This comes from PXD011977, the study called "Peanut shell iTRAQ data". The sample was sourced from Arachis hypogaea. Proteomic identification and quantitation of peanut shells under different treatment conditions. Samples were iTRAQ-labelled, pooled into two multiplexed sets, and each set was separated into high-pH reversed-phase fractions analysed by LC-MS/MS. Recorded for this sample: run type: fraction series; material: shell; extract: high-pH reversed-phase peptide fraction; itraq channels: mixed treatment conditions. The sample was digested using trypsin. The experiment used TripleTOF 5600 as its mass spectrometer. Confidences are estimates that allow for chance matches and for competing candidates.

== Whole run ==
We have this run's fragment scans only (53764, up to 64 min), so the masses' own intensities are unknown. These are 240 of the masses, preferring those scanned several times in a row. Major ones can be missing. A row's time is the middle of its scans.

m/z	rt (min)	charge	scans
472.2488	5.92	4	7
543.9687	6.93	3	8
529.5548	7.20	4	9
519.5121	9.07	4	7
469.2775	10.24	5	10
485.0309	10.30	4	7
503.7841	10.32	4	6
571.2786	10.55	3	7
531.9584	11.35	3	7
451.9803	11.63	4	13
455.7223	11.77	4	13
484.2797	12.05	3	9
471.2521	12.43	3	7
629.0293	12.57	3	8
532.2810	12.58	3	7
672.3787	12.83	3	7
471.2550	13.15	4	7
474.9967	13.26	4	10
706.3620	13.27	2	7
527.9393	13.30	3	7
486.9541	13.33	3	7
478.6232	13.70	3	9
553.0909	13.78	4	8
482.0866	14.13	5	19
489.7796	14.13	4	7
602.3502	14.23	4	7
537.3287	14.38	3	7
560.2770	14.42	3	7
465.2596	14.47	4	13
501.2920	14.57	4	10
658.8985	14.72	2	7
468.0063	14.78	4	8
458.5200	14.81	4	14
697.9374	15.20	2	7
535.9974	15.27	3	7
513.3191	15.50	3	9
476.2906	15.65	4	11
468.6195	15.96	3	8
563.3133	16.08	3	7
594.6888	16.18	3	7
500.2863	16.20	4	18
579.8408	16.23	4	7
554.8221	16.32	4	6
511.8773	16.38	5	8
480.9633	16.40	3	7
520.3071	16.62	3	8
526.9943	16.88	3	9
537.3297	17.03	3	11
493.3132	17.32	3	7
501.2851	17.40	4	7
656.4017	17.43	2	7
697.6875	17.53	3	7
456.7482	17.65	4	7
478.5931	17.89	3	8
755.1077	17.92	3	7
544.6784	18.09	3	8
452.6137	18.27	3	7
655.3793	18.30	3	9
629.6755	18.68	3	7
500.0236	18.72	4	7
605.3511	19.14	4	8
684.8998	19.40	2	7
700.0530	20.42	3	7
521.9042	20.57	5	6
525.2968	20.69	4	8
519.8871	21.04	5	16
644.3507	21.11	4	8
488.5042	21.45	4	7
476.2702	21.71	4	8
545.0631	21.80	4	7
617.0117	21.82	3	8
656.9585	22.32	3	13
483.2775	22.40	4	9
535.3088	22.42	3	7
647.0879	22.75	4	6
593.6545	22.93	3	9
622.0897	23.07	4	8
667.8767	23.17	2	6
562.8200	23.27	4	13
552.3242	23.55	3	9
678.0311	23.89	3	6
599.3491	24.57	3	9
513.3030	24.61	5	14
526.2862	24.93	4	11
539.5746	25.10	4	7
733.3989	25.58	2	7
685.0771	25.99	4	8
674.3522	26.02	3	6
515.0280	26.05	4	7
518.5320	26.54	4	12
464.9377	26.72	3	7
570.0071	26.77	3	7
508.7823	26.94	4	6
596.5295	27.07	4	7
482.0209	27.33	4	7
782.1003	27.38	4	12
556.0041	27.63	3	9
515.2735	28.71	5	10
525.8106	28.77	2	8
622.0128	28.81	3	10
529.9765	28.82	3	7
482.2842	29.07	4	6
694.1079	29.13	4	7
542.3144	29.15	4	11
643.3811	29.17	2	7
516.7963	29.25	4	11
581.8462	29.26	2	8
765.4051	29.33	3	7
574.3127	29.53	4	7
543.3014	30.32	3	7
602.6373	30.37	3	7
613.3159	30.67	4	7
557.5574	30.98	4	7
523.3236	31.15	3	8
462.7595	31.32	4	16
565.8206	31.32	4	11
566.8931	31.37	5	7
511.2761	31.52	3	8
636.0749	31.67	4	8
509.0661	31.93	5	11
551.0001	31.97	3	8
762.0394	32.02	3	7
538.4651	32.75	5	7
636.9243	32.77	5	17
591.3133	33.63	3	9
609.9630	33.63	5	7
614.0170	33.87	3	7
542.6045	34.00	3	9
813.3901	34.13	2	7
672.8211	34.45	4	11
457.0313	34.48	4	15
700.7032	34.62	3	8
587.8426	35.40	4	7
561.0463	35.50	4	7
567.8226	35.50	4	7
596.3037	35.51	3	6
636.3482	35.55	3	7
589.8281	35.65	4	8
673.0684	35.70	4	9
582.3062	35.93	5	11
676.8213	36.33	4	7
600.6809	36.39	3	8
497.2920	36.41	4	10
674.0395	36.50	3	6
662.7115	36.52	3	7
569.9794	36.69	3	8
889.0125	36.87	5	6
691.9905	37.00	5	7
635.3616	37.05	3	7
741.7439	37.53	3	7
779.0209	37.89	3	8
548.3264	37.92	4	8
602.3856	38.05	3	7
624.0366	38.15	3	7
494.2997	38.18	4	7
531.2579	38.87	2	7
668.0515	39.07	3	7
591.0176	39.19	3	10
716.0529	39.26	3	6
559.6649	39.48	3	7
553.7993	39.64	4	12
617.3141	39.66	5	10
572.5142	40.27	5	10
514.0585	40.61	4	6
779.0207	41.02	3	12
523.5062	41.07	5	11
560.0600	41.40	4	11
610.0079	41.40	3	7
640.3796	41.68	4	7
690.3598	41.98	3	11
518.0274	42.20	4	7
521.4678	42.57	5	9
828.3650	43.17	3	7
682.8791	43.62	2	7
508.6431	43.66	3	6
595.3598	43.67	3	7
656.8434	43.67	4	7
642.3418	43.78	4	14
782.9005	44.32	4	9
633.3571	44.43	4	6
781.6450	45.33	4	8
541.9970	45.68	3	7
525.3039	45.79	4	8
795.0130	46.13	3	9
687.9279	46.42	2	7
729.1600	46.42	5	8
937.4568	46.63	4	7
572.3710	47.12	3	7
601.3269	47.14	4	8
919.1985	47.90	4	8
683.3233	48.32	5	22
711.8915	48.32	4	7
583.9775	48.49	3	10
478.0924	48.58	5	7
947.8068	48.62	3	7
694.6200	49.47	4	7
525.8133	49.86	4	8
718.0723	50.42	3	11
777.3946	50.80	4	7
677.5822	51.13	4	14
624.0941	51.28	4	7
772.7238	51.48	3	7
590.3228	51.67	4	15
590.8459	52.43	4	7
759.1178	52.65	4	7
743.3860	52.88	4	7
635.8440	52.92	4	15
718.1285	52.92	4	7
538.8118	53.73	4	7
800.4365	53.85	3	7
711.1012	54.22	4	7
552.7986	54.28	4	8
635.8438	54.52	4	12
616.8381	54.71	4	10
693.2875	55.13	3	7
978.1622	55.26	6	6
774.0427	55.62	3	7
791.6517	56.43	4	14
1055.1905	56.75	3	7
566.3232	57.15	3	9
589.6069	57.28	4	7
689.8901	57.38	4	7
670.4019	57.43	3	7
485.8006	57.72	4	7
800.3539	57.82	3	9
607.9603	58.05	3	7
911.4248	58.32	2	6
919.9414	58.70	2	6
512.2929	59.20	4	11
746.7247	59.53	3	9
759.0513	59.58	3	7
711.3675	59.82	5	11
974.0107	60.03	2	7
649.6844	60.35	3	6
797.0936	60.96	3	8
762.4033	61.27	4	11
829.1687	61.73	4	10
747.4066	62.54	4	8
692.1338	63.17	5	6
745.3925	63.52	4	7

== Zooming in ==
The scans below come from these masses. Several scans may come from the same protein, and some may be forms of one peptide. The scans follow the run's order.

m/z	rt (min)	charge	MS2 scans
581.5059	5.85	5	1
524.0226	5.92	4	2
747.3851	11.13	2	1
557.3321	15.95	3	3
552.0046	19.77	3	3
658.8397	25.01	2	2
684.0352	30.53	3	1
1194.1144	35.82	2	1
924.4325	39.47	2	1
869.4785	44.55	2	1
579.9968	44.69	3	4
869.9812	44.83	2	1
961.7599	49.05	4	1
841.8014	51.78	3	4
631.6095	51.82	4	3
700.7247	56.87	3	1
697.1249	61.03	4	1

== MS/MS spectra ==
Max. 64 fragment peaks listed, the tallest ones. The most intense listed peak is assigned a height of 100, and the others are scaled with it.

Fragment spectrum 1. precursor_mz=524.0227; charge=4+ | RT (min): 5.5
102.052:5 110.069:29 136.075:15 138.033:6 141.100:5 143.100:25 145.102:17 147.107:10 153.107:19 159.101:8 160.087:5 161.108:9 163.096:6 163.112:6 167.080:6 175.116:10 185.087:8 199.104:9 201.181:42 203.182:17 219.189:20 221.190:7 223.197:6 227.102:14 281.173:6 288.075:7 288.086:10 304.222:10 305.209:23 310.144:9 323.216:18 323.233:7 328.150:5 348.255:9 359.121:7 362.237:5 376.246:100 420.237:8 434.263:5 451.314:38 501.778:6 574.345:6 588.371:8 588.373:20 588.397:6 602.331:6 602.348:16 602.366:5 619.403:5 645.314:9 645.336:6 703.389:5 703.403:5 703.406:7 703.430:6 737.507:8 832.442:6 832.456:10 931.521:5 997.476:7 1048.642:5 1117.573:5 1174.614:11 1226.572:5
Possible sequences:
1. [iTRAQ8plex]-APETTN[Deamidated]GDAVEDHK[iTRAQ8plex] (moderate)
2. [iTRAQ8plex]-APETTNGDAVEDHK[iTRAQ8plex] at M+1 (very low)
The 1 Da shift has two readings: isotope or deamidation.
Source protein: Nucleolar protein 56 (Ahy_B01g054228, A0A445ATJ3)
Peaks accounted for (best match): imm. H 110.069, intact tag 305.209, internal-PET 328.150, a1 348.255, b1 376.246, y1 451.314, y6++ 501.778, a3 574.345, y2 588.373, b3 602.348, y9++ 645.314, b4 703.389, y3 703.403, y4 832.442, y5 931.521, y7 1117.573, y8 1174.614

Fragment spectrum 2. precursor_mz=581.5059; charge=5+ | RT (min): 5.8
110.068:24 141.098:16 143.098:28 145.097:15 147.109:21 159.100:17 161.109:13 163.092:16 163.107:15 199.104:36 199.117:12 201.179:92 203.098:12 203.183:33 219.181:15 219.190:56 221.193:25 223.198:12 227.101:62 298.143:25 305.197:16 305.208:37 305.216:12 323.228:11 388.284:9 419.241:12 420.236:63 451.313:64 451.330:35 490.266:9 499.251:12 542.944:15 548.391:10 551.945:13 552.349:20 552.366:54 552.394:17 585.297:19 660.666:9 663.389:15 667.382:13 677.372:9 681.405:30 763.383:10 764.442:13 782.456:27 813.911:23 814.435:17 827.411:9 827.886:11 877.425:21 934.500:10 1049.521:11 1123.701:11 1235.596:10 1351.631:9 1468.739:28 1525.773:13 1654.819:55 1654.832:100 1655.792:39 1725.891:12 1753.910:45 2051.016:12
Possible sequences:
1. [iTRAQ8plex]-DK[iTRAQ8plex]RDDDDGEVPEAATETK[iTRAQ8plex] (very high)
Source protein: Nucleolar protein 56 (Ahy_B01g054228, A0A445ATJ3)
Peaks accounted for: b1 420.236, y1 451.313, y2 552.366, b10+++ 585.297, b12+++ 660.666, y3-H2O 663.389, b6++ 677.372, y3 681.405, b8++ 763.383, y4-H2O 764.442, y4 782.456, b7 1468.739, b8 1525.773, b9 1654.819, a10 1725.891, b10 1753.910, b13 2051.016

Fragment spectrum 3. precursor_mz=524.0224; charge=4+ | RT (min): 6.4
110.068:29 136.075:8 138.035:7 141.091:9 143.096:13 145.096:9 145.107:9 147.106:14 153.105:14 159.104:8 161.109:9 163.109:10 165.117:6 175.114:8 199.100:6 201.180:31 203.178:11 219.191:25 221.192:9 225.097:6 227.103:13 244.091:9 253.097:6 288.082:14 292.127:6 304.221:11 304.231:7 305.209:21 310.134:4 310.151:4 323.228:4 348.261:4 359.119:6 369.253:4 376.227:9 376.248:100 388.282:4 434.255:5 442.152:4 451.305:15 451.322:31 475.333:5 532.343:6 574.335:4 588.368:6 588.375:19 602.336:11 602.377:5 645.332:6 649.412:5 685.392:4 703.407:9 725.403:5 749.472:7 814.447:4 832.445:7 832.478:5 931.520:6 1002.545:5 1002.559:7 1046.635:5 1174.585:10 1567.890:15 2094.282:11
Possible sequences:
1. [iTRAQ8plex]-APETTNGDAVEDHK[iTRAQ8plex] at M+1 (low)
2. [iTRAQ8plex]-APETTN[Deamidated]GDAVEDHK[iTRAQ8plex] (low)
The 1 Da shift has two readings: isotope or deamidation.
Source protein: Nucleolar protein 56 (Ahy_B01g054228, A0A445ATJ3)
Peaks accounted for (best match): internal-GDA 244.091, intact tag 305.209, a1 348.261, b1 376.248, y1 451.322, y2 588.375, b3 602.336, b4-H2O 685.392, y3 703.407, y4-H2O 814.447, y4 832.445, y5 931.520, y6 1002.559, y8 1174.585

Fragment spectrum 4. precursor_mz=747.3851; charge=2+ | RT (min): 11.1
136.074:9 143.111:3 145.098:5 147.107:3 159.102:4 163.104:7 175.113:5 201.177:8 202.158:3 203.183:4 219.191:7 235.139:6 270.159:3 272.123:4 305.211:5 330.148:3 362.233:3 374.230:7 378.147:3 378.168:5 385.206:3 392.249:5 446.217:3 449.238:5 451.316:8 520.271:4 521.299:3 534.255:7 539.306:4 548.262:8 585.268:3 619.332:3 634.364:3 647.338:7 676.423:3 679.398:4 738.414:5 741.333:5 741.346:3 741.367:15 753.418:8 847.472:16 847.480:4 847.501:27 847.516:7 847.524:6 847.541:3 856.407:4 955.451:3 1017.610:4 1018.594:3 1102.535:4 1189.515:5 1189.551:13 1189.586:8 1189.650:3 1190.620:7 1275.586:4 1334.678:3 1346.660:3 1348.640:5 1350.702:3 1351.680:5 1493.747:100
Possible sequences:
1. [iTRAQ8plex]-SFVDAGYTSSR (high)
Source protein: UDP-glycosyltransferases domain-containing protein (Ahy_A06g027645, A0A445CPD3)
Peaks accounted for: imm. Y 136.074, b1 392.249, b2-H2O 521.299, b2 539.306, y7 741.346, b4 753.418, y9 955.451, y10 1102.535

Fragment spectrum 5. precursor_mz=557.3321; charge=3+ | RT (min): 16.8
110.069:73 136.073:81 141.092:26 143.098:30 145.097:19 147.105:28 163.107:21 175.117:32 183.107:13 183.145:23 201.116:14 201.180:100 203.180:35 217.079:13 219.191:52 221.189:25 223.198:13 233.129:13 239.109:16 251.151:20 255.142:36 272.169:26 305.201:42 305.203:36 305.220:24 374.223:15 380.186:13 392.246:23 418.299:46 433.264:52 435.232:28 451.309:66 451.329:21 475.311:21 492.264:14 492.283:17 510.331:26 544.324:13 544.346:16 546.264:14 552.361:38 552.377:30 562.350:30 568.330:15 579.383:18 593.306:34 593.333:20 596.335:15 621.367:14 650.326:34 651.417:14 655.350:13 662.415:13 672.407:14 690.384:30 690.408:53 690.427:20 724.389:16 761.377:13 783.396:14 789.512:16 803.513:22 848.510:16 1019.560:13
Possible sequences:
1. [iTRAQ8plex]-IGSQISEVTK[iTRAQ8plex] (high)
Source protein: Nucleolar protein 56 (Ahy_B01g054228, A0A445ATJ3)
Peaks accounted for: b1 418.299, b2 475.311, b3-H2O 544.346, y2 552.361, b3 562.350, a4 662.415, b4-H2O 672.407, b4 690.408, b7 1019.560

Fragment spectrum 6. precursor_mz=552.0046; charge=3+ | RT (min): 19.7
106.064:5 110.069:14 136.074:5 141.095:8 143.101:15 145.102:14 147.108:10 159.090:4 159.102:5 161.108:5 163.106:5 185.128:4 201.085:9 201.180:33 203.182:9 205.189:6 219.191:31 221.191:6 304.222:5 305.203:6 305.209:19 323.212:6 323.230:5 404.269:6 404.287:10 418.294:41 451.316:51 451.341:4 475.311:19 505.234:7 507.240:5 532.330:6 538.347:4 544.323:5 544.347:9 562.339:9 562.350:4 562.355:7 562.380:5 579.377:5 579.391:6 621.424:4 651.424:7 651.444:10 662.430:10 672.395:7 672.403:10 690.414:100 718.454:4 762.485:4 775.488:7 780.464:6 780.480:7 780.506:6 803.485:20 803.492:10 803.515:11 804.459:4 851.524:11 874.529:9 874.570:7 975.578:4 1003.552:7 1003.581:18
Possible sequences:
1. [iTRAQ8plex]-IGSQIAEVTK[iTRAQ8plex] (very high)
Source protein: a variant or close relative of Nucleolar protein 56 (Ahy_B01g054228, A0A445ATJ3)
Peaks accounted for: internal-IA 185.128, internal-AE 201.085, b1 418.294, y1 451.316, b2 475.311, b3-H2O 544.347, b3 562.350, y3 651.444, b4-H2O 672.395, b4 690.414, y4 780.480, b5 803.492, y5 851.524, b6 874.529, a7 975.578, b7 1003.581

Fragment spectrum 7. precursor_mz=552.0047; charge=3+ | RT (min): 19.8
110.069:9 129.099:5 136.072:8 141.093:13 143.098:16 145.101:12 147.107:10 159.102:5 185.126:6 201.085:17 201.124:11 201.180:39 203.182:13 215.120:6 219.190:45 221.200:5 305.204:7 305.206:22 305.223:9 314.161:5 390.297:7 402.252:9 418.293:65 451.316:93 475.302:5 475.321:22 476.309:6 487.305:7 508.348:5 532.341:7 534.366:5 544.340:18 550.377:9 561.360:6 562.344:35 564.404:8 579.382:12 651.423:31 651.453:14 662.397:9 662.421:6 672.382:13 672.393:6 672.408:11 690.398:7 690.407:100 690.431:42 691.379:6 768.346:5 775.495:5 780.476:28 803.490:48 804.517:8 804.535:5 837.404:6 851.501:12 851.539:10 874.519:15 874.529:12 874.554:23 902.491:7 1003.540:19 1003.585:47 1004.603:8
Same precursor as scan 6 and at about the same time. Shared peaks include scan 6's b2, b3, b4, b5, b6, b7, y1 and y4.
Possible sequences:
1. [iTRAQ8plex]-IGSQIAEVTK[iTRAQ8plex] (very high)
Source protein: a variant or close relative of Nucleolar protein 56 (Ahy_B01g054228, A0A445ATJ3)
Peaks accounted for: internal-IA 185.126, internal-AE 201.085, internal-VT 201.124, a1 390.297, b1 418.293, y1 451.316, b2 475.321, b3-H2O 544.340, b3 562.344, y3 651.423, b4-H2O 672.393, b4 690.407, a5 775.495, y4 780.476, b5 803.490, y5 851.501, b6 874.529, b7 1003.585

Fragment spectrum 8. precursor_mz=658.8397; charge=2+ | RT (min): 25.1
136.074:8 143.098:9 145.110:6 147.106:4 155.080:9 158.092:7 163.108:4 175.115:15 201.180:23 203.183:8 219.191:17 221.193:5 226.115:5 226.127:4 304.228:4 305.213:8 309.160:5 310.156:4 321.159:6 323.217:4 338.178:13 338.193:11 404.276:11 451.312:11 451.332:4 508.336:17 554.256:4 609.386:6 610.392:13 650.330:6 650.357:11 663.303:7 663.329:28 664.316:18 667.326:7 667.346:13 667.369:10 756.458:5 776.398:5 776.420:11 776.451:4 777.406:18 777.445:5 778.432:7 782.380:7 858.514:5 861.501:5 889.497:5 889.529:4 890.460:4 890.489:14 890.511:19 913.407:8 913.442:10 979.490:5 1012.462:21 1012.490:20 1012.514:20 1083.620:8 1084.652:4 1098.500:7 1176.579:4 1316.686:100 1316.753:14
Possible sequences:
1. [iTRAQ8plex]-VMDLSEYR (very high)
Source protein: Nucleolar protein 56 (Ahy_B01g054228, A0A445ATJ3)
Peaks accounted for: imm. Y 136.074, y1-NH3 158.092, y1 175.115, intact tag 305.213, y2-NH3 321.159, y2 338.178, b1 404.276, y4 554.256, prec-NH3++ 650.330, b3 650.357, y5 667.346, y6 782.380, y7 913.407, b6 979.490, prec 1316.686
Likely co-fragmented peptide: [iTRAQ8plex]-NEDLIPGATFTGK[iTRAQ8plex] (3+, m/z 657.70): y2 508.336, y3 609.386, b3 663.329, y4 756.458, b5 889.497

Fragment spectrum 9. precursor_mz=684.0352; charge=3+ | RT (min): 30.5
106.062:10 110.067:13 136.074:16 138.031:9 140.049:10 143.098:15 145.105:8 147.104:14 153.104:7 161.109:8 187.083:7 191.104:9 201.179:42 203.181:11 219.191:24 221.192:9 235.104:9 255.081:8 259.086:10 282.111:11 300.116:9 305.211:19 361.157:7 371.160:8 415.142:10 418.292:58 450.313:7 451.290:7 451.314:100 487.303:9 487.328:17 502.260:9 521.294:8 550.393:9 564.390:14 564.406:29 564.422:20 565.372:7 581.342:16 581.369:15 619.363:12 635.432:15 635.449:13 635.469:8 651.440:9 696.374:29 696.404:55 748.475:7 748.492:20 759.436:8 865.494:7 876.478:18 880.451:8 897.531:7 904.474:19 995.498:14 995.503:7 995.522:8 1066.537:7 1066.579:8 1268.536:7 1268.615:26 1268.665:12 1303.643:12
Possible sequences:
1. [iTRAQ8plex]-IYDPSDASDFALK[iTRAQ8plex] (very high)
Source protein: PWWP domain-containing protein (Ahy_B05g074535, A0A444YZ68)
Peaks accounted for: imm. Y 136.074, internal-DPS 300.116, intact tag 305.211, internal-DPSD 415.142, b1 418.292, y1 451.314, y2 564.406, b2 581.369, y3 635.432, b3 696.374, y5 897.531, b6 995.498, b7 1066.537, b9 1268.615

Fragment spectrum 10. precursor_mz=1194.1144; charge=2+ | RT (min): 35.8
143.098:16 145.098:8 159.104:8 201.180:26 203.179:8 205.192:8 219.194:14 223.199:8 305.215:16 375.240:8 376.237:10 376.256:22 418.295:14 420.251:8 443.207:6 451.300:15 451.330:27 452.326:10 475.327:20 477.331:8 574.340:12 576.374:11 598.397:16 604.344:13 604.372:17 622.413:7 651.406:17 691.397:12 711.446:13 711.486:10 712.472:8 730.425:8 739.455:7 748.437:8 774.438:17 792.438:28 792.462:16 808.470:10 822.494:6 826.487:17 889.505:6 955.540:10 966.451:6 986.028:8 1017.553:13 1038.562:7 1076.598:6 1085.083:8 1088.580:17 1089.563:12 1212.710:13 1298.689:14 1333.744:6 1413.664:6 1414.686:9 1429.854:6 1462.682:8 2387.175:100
Possible sequences:
1. [iTRAQ8plex]-AVESTPQSASGIEDLFK[iTRAQ8plex] (very high)
Source protein: Arf-GAP domain-containing protein (Ahy_B08g092826, A0A444Y4L8)
Peaks accounted for: intact tag 305.215, b1 376.256, y1 451.330, b2 475.327, a3 576.374, y2 598.397, b3 604.372, b4 691.397, y3 711.486, b5-H2O 774.438, b5 792.438, y4 826.487, b6 889.505, y5 955.540, b7 1017.553, y8 1212.710

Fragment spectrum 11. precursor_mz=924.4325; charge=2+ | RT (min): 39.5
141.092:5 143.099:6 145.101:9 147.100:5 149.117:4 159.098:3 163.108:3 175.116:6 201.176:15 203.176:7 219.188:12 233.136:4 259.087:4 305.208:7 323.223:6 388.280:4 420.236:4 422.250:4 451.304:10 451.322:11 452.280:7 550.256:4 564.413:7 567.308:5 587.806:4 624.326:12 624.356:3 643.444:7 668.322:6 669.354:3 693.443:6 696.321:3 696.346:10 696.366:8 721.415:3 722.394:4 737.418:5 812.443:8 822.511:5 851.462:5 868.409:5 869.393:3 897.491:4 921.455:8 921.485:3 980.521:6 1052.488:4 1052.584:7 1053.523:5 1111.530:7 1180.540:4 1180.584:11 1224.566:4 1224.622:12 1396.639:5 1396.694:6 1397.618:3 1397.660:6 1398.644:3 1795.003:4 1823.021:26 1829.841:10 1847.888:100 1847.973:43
Possible sequences:
1. [iTRAQ8plex]-FGDLNEAETNMFR (high)
Source protein: PWWP domain-containing protein (Ahy_B05g074535, A0A444YZ68)
Peaks accounted for: y1 175.116, b1 452.280, b3 624.326, y5 668.322, b4 737.418, b5 851.462, y7 868.409, b8 1180.584, y10 1224.566, y12 1396.639, prec 1847.888

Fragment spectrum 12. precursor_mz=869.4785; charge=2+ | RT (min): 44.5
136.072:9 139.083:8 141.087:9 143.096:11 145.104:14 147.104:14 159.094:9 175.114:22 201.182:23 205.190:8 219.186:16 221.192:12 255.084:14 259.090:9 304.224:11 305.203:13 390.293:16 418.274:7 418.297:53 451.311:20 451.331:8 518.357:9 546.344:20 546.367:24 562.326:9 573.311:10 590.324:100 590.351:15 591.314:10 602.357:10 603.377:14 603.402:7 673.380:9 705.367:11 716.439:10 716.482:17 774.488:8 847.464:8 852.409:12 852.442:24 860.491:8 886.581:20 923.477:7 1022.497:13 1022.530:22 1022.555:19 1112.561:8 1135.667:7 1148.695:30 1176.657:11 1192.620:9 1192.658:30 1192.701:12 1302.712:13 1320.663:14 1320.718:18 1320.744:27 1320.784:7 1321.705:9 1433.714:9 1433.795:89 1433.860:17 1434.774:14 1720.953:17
Possible sequences:
1. [iTRAQ8plex]-LQGLGIFDSTNLR (very high)
Source protein: Bacterial surface antigen (D15) domain-containing protein (Ahy_B10g102509, A0A444X284)
Peaks accounted for: b1 418.297, a2 518.357, y5 590.324, b3 603.377, y6 705.367, y7 852.409, prec-H2O++ 860.491, b6 886.581, y9 1022.530, y11 1192.620

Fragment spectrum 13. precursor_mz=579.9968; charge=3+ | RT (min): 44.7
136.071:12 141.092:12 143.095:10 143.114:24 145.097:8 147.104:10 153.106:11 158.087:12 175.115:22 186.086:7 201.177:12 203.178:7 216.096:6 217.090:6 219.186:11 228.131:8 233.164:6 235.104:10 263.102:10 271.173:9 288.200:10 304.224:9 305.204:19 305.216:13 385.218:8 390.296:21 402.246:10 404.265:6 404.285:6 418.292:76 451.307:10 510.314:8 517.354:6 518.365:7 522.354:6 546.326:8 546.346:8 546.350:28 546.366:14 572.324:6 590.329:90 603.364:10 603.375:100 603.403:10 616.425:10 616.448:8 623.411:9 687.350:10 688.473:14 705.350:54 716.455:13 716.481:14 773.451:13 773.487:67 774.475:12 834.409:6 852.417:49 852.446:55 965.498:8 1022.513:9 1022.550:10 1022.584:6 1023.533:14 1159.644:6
The same neutral mass as scan 12, at another charge and at about the same time. Shared peaks include scan 12's b1, b3, y5, y6, y7 and y9.
Possible sequences:
1. [iTRAQ8plex]-LQGLGIFDSTNLR (very high)
Source protein: Bacterial surface antigen (D15) domain-containing protein (Ahy_B10g102509, A0A444X284)
Peaks accounted for: y1 175.115, internal-QG 186.086, internal-TN 216.096, internal-NL 228.131, internal-FD-CO 235.104, internal-FD 263.102, y2-NH3 271.173, y2 288.200, y3-NH3 385.218, a1 390.296, y3 402.246, b1 418.292, a2 518.365, b2 546.350, y5-H2O 572.324, y5 590.329, b3 603.375, y6-H2O 687.350, y6 705.350, b4 716.455, b5 773.487, y7-H2O 834.409, y7 852.417, y8 965.498, y9 1022.513

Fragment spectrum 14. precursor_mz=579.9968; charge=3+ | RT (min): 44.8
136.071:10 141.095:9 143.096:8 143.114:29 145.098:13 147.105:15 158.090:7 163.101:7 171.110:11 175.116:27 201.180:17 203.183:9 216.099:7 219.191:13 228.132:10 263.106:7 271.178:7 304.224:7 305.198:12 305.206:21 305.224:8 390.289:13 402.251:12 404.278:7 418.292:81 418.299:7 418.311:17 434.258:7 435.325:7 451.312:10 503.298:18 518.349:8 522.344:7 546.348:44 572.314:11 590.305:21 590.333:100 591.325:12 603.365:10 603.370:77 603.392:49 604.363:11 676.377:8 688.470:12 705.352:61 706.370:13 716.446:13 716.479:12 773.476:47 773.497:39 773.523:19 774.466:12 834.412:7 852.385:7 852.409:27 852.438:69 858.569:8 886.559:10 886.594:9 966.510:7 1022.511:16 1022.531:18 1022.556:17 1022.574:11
Same precursor as scan 13 and at about the same time. Recurring here: scan 13's b3, b5, y1, y3, y5, y6, y7 and y9.
Possible sequences:
1. [iTRAQ8plex]-LQGLGIFDSTNLR (very high)
Source protein: Bacterial surface antigen (D15) domain-containing protein (Ahy_B10g102509, A0A444X284)
Peaks accounted for: y1-NH3 158.090, y1 175.116, internal-GLG 228.132, y2-NH3 271.178, y3 402.251, b1 418.299, y4 503.298, b2 546.348, y5-H2O 572.314, y5 590.333, b3 603.370, y6 705.352, b5 773.476, y7-H2O 834.412, y7 852.409, a6 858.569, b6 886.559, y9 1022.531

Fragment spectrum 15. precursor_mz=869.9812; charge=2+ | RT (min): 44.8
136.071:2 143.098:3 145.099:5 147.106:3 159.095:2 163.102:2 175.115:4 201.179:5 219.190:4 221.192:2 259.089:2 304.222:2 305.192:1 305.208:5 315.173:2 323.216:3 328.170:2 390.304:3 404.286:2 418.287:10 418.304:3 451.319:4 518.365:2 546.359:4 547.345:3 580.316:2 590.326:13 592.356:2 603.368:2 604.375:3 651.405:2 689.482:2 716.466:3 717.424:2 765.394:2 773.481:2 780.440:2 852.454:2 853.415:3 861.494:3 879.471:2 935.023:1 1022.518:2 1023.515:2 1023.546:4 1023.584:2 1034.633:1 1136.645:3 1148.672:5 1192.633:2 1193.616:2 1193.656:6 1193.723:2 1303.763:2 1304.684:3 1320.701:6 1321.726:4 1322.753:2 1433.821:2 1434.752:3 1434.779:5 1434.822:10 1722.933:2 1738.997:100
Possible sequences:
1. [iTRAQ8plex]-LQGLGIFDSTNLR at M+1 (very high)
Source protein: Bacterial surface antigen (D15) domain-containing protein (Ahy_B10g102509, A0A444X284)
Peaks accounted for: a1 390.304, b1 418.304, a2 518.365, b2 546.359, y5 590.326, b3 603.368, b3 isotope 604.375, b4 716.466, b5 773.481, y9 1022.518, y9 isotope 1023.515, b8 1148.672, y11 1192.633, y12 1320.701

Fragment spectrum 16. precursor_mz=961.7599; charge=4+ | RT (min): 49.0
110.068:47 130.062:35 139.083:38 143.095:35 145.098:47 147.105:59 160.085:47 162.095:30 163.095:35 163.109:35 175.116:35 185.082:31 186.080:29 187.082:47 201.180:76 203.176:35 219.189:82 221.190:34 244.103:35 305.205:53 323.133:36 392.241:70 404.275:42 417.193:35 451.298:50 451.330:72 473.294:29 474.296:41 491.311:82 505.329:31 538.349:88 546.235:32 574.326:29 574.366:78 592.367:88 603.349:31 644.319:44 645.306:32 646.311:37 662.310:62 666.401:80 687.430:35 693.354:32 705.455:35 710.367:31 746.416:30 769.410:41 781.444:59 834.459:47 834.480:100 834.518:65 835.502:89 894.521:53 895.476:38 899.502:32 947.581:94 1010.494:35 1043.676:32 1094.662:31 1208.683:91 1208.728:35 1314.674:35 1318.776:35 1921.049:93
Possible sequences:
1. [iTRAQ8plex]-SVTIELFNPPGMYVIHQGPNQPLIIDQSK[iTRAQ8plex] (high)
Source protein: Alpha-L-arabinofuranosidase B arabinose-binding domain-containing protein (Ahy_B03g068278, A0A445A9K8)
Peaks accounted for: b1 392.241, b2-H2O 473.294, b2 491.311, y2 538.349, internal-PPGMY 546.235, b3 592.367, internal-PPGMYV 645.306, y3 666.401, b4-H2O 687.430, b4 705.455, y4 781.444, b5 834.480, y5 894.521, b6 947.581, b8 1208.683

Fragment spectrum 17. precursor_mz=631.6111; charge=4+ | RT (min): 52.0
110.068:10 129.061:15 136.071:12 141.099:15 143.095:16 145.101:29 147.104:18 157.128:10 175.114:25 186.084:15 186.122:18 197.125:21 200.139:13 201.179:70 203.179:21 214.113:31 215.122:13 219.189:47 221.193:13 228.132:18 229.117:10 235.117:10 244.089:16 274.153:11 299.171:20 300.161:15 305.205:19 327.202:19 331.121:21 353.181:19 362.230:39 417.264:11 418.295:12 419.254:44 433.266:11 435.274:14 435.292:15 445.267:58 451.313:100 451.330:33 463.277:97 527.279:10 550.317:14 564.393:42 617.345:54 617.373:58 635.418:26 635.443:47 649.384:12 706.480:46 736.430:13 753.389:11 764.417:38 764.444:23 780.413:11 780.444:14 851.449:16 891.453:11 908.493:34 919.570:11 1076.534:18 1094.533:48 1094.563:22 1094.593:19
Possible sequences:
1. [iTRAQ8plex]-GTPGFSGADLANLVNVAALK[iTRAQ8plex] (very high)
Source protein: C2H2-type domain-containing protein (Ahy_A07g033220, A0A445C8I5)
Peaks accounted for: internal-AN 186.084, internal-NL-CO 200.139, internal-NL 228.132, internal-DL 229.117, internal-GAD 244.089, internal-NLV 327.202, internal-SGAD 331.121, b1 362.230, a2 435.292, b2-H2O 445.267, y1 451.313, b2 463.277, y2 564.393, b4 617.345, y3 635.443, y4 706.480, b5 764.417, y12-NH3++ 764.444, b6 851.449, y6 919.570, b9-H2O 1076.534, b9 1094.533

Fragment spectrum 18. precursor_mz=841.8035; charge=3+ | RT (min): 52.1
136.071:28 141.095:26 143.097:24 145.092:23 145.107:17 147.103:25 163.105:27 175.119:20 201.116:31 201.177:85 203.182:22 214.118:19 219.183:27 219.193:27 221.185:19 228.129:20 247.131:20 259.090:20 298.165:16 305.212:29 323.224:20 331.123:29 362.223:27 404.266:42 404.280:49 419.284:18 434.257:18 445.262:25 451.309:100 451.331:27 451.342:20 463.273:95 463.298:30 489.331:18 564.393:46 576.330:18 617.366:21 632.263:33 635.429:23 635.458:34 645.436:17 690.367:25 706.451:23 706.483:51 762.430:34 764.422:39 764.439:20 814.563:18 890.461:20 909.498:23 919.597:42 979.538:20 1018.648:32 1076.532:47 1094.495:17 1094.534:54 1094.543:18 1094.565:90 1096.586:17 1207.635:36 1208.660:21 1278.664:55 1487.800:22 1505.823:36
Same neutral mass as scan 17, in a different charge state and at about the same time. Shared peaks include that scan's b2, b5, b9, y2, y3 and y4.
Possible sequences:
1. [iTRAQ8plex]-GTPGFSGADLANLVNVAALK[iTRAQ8plex] (very high)
Source protein: C2H2-type domain-containing protein (Ahy_A07g033220, A0A445C8I5)
Peaks accounted for: intact tag 305.212, internal-SGAD 331.123, b2 463.273, y2 564.393, b4 617.366, y3 635.429, y4 706.483, b5 764.422, b7-H2O 890.461, y6 919.597, y7 1018.648, b9-H2O 1076.532, b9 1094.543, b10 1207.635, b11 1278.664, b13-H2O 1487.800

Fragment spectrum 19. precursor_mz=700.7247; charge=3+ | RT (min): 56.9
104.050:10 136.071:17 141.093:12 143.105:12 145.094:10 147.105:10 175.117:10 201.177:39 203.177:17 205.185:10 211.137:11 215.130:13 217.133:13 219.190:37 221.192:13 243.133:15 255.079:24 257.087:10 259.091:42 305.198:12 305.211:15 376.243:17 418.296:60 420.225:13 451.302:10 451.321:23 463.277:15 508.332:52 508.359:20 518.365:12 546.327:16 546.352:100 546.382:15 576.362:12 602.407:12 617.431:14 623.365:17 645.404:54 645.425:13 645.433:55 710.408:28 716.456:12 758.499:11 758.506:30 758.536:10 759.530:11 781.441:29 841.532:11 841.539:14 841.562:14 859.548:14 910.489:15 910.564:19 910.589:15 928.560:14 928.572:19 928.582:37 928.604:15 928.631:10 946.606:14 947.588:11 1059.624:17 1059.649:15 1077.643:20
Possible sequences:
1. [iTRAQ8plex]-LQVLTSMLEASDGK[iTRAQ8plex] (very high)
Source protein: PWWP domain-containing protein (Ahy_B05g074535, A0A444YZ68)
Peaks accounted for: imm. M 104.050, intact tag 305.211, b1 418.296, y1 451.321, y2 508.332, a2 518.365, b2 546.352, a3 617.431, y3 623.365, b3 645.425, y4 710.408, b4 758.506, y5 781.441, b5-H2O 841.539, b5 859.548, y6 910.489, b6-H2O 928.572, b6 946.606, b7-H2O 1059.624, b7 1077.643

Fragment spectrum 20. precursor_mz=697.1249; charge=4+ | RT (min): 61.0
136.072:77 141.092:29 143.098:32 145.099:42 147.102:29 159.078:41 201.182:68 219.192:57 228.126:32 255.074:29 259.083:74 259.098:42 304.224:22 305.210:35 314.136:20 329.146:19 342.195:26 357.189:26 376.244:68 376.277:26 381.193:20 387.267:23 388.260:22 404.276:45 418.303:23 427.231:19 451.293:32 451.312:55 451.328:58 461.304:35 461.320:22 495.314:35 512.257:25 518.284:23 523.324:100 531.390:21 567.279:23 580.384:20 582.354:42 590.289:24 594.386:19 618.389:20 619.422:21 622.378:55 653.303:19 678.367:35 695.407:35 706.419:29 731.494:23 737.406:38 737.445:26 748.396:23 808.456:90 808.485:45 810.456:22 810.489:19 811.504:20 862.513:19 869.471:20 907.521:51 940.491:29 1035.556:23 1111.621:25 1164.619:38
Possible sequences:
1. [iTRAQ8plex]-AFVNAVQEAVNQVGMLLDMK[iTRAQ8plex] (high)
Source protein: PWWP domain-containing protein (Ahy_B05g074535, A0A444YZ68)
Peaks accounted for: intact tag 305.210, b1 376.244, y1 451.312, a2 495.314, b2 523.324, y2 582.354, a3 594.386, b3 622.378, y4 810.456, y14++ 940.491, y7 1111.621

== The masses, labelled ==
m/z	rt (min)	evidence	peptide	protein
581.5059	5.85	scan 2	[iTRAQ8plex]-DK[iTRAQ8plex]RDDDDGEVPEAATETK[iTRAQ8plex]	Nucleolar protein 56 (A0A445ATJ3)
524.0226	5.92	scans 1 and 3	[iTRAQ8plex]-APETTN[Deamidated]GDAVEDHK[iTRAQ8plex] (uncertain)	Nucleolar protein 56 (A0A445ATJ3)
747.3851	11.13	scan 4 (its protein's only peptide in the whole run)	[iTRAQ8plex]-SFVDAGYTSSR	UDP-glycosyltransferases domain-containing protein (A0A445CPD3) (rests on one peptide)
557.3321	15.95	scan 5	[iTRAQ8plex]-IGSQISEVTK[iTRAQ8plex]	Nucleolar protein 56 (A0A445ATJ3)
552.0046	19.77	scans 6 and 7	[iTRAQ8plex]-IGSQIAEVTK[iTRAQ8plex]	a variant or close relative of Nucleolar protein 56 (A0A445ATJ3)
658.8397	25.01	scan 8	[iTRAQ8plex]-VMDLSEYR	Nucleolar protein 56 (A0A445ATJ3)
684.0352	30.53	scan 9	[iTRAQ8plex]-IYDPSDASDFALK[iTRAQ8plex]	PWWP domain-containing protein (A0A444YZ68)
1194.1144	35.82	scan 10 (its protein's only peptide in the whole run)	[iTRAQ8plex]-AVESTPQSASGIEDLFK[iTRAQ8plex]	Arf-GAP domain-containing protein (A0A444Y4L8) (rests on one peptide)
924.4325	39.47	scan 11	[iTRAQ8plex]-FGDLNEAETNMFR	PWWP domain-containing protein (A0A444YZ68)
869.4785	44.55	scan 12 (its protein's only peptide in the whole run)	[iTRAQ8plex]-LQGLGIFDSTNLR	Bacterial surface antigen (D15) domain-containing protein (A0A444X284) (rests on one peptide)
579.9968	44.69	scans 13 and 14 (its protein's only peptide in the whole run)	[iTRAQ8plex]-LQGLGIFDSTNLR	Bacterial surface antigen (D15) domain-containing protein (A0A444X284) (rests on one peptide)
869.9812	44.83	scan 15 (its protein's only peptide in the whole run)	[iTRAQ8plex]-LQGLGIFDSTNLR at M+1	Bacterial surface antigen (D15) domain-containing protein (A0A444X284) (rests on one peptide)
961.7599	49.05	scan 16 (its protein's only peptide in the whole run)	[iTRAQ8plex]-SVTIELFNPPGMYVIHQGPNQPLIIDQSK[iTRAQ8plex]	Alpha-L-arabinofuranosidase B arabinose-binding domain-containing protein (A0A445A9K8) (rests on one peptide)
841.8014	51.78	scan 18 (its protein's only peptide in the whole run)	[iTRAQ8plex]-GTPGFSGADLANLVNVAALK[iTRAQ8plex]	C2H2-type domain-containing protein (A0A445C8I5) (rests on one peptide)
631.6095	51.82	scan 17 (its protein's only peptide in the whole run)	[iTRAQ8plex]-GTPGFSGADLANLVNVAALK[iTRAQ8plex]	C2H2-type domain-containing protein (A0A445C8I5) (rests on one peptide)
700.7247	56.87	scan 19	[iTRAQ8plex]-LQVLTSMLEASDGK[iTRAQ8plex]	PWWP domain-containing protein (A0A444YZ68)
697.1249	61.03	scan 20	[iTRAQ8plex]-AFVNAVQEAVNQVGMLLDMK[iTRAQ8plex]	PWWP domain-containing protein (A0A444YZ68)

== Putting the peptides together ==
- Scans 1, 2, 3, 5, 6, 7 and 8: 5 peptides of Nucleolar protein 56 (Ahy_B01g054228, A0A445ATJ3) or of its close relatives.
- Scans 9, 11, 19 and 20: 4 peptides of PWWP domain-containing protein (Ahy_B05g074535, A0A444YZ68). These scans cover residues 203-215, 259-278, 753-765 and 848-861 of its 889 residues.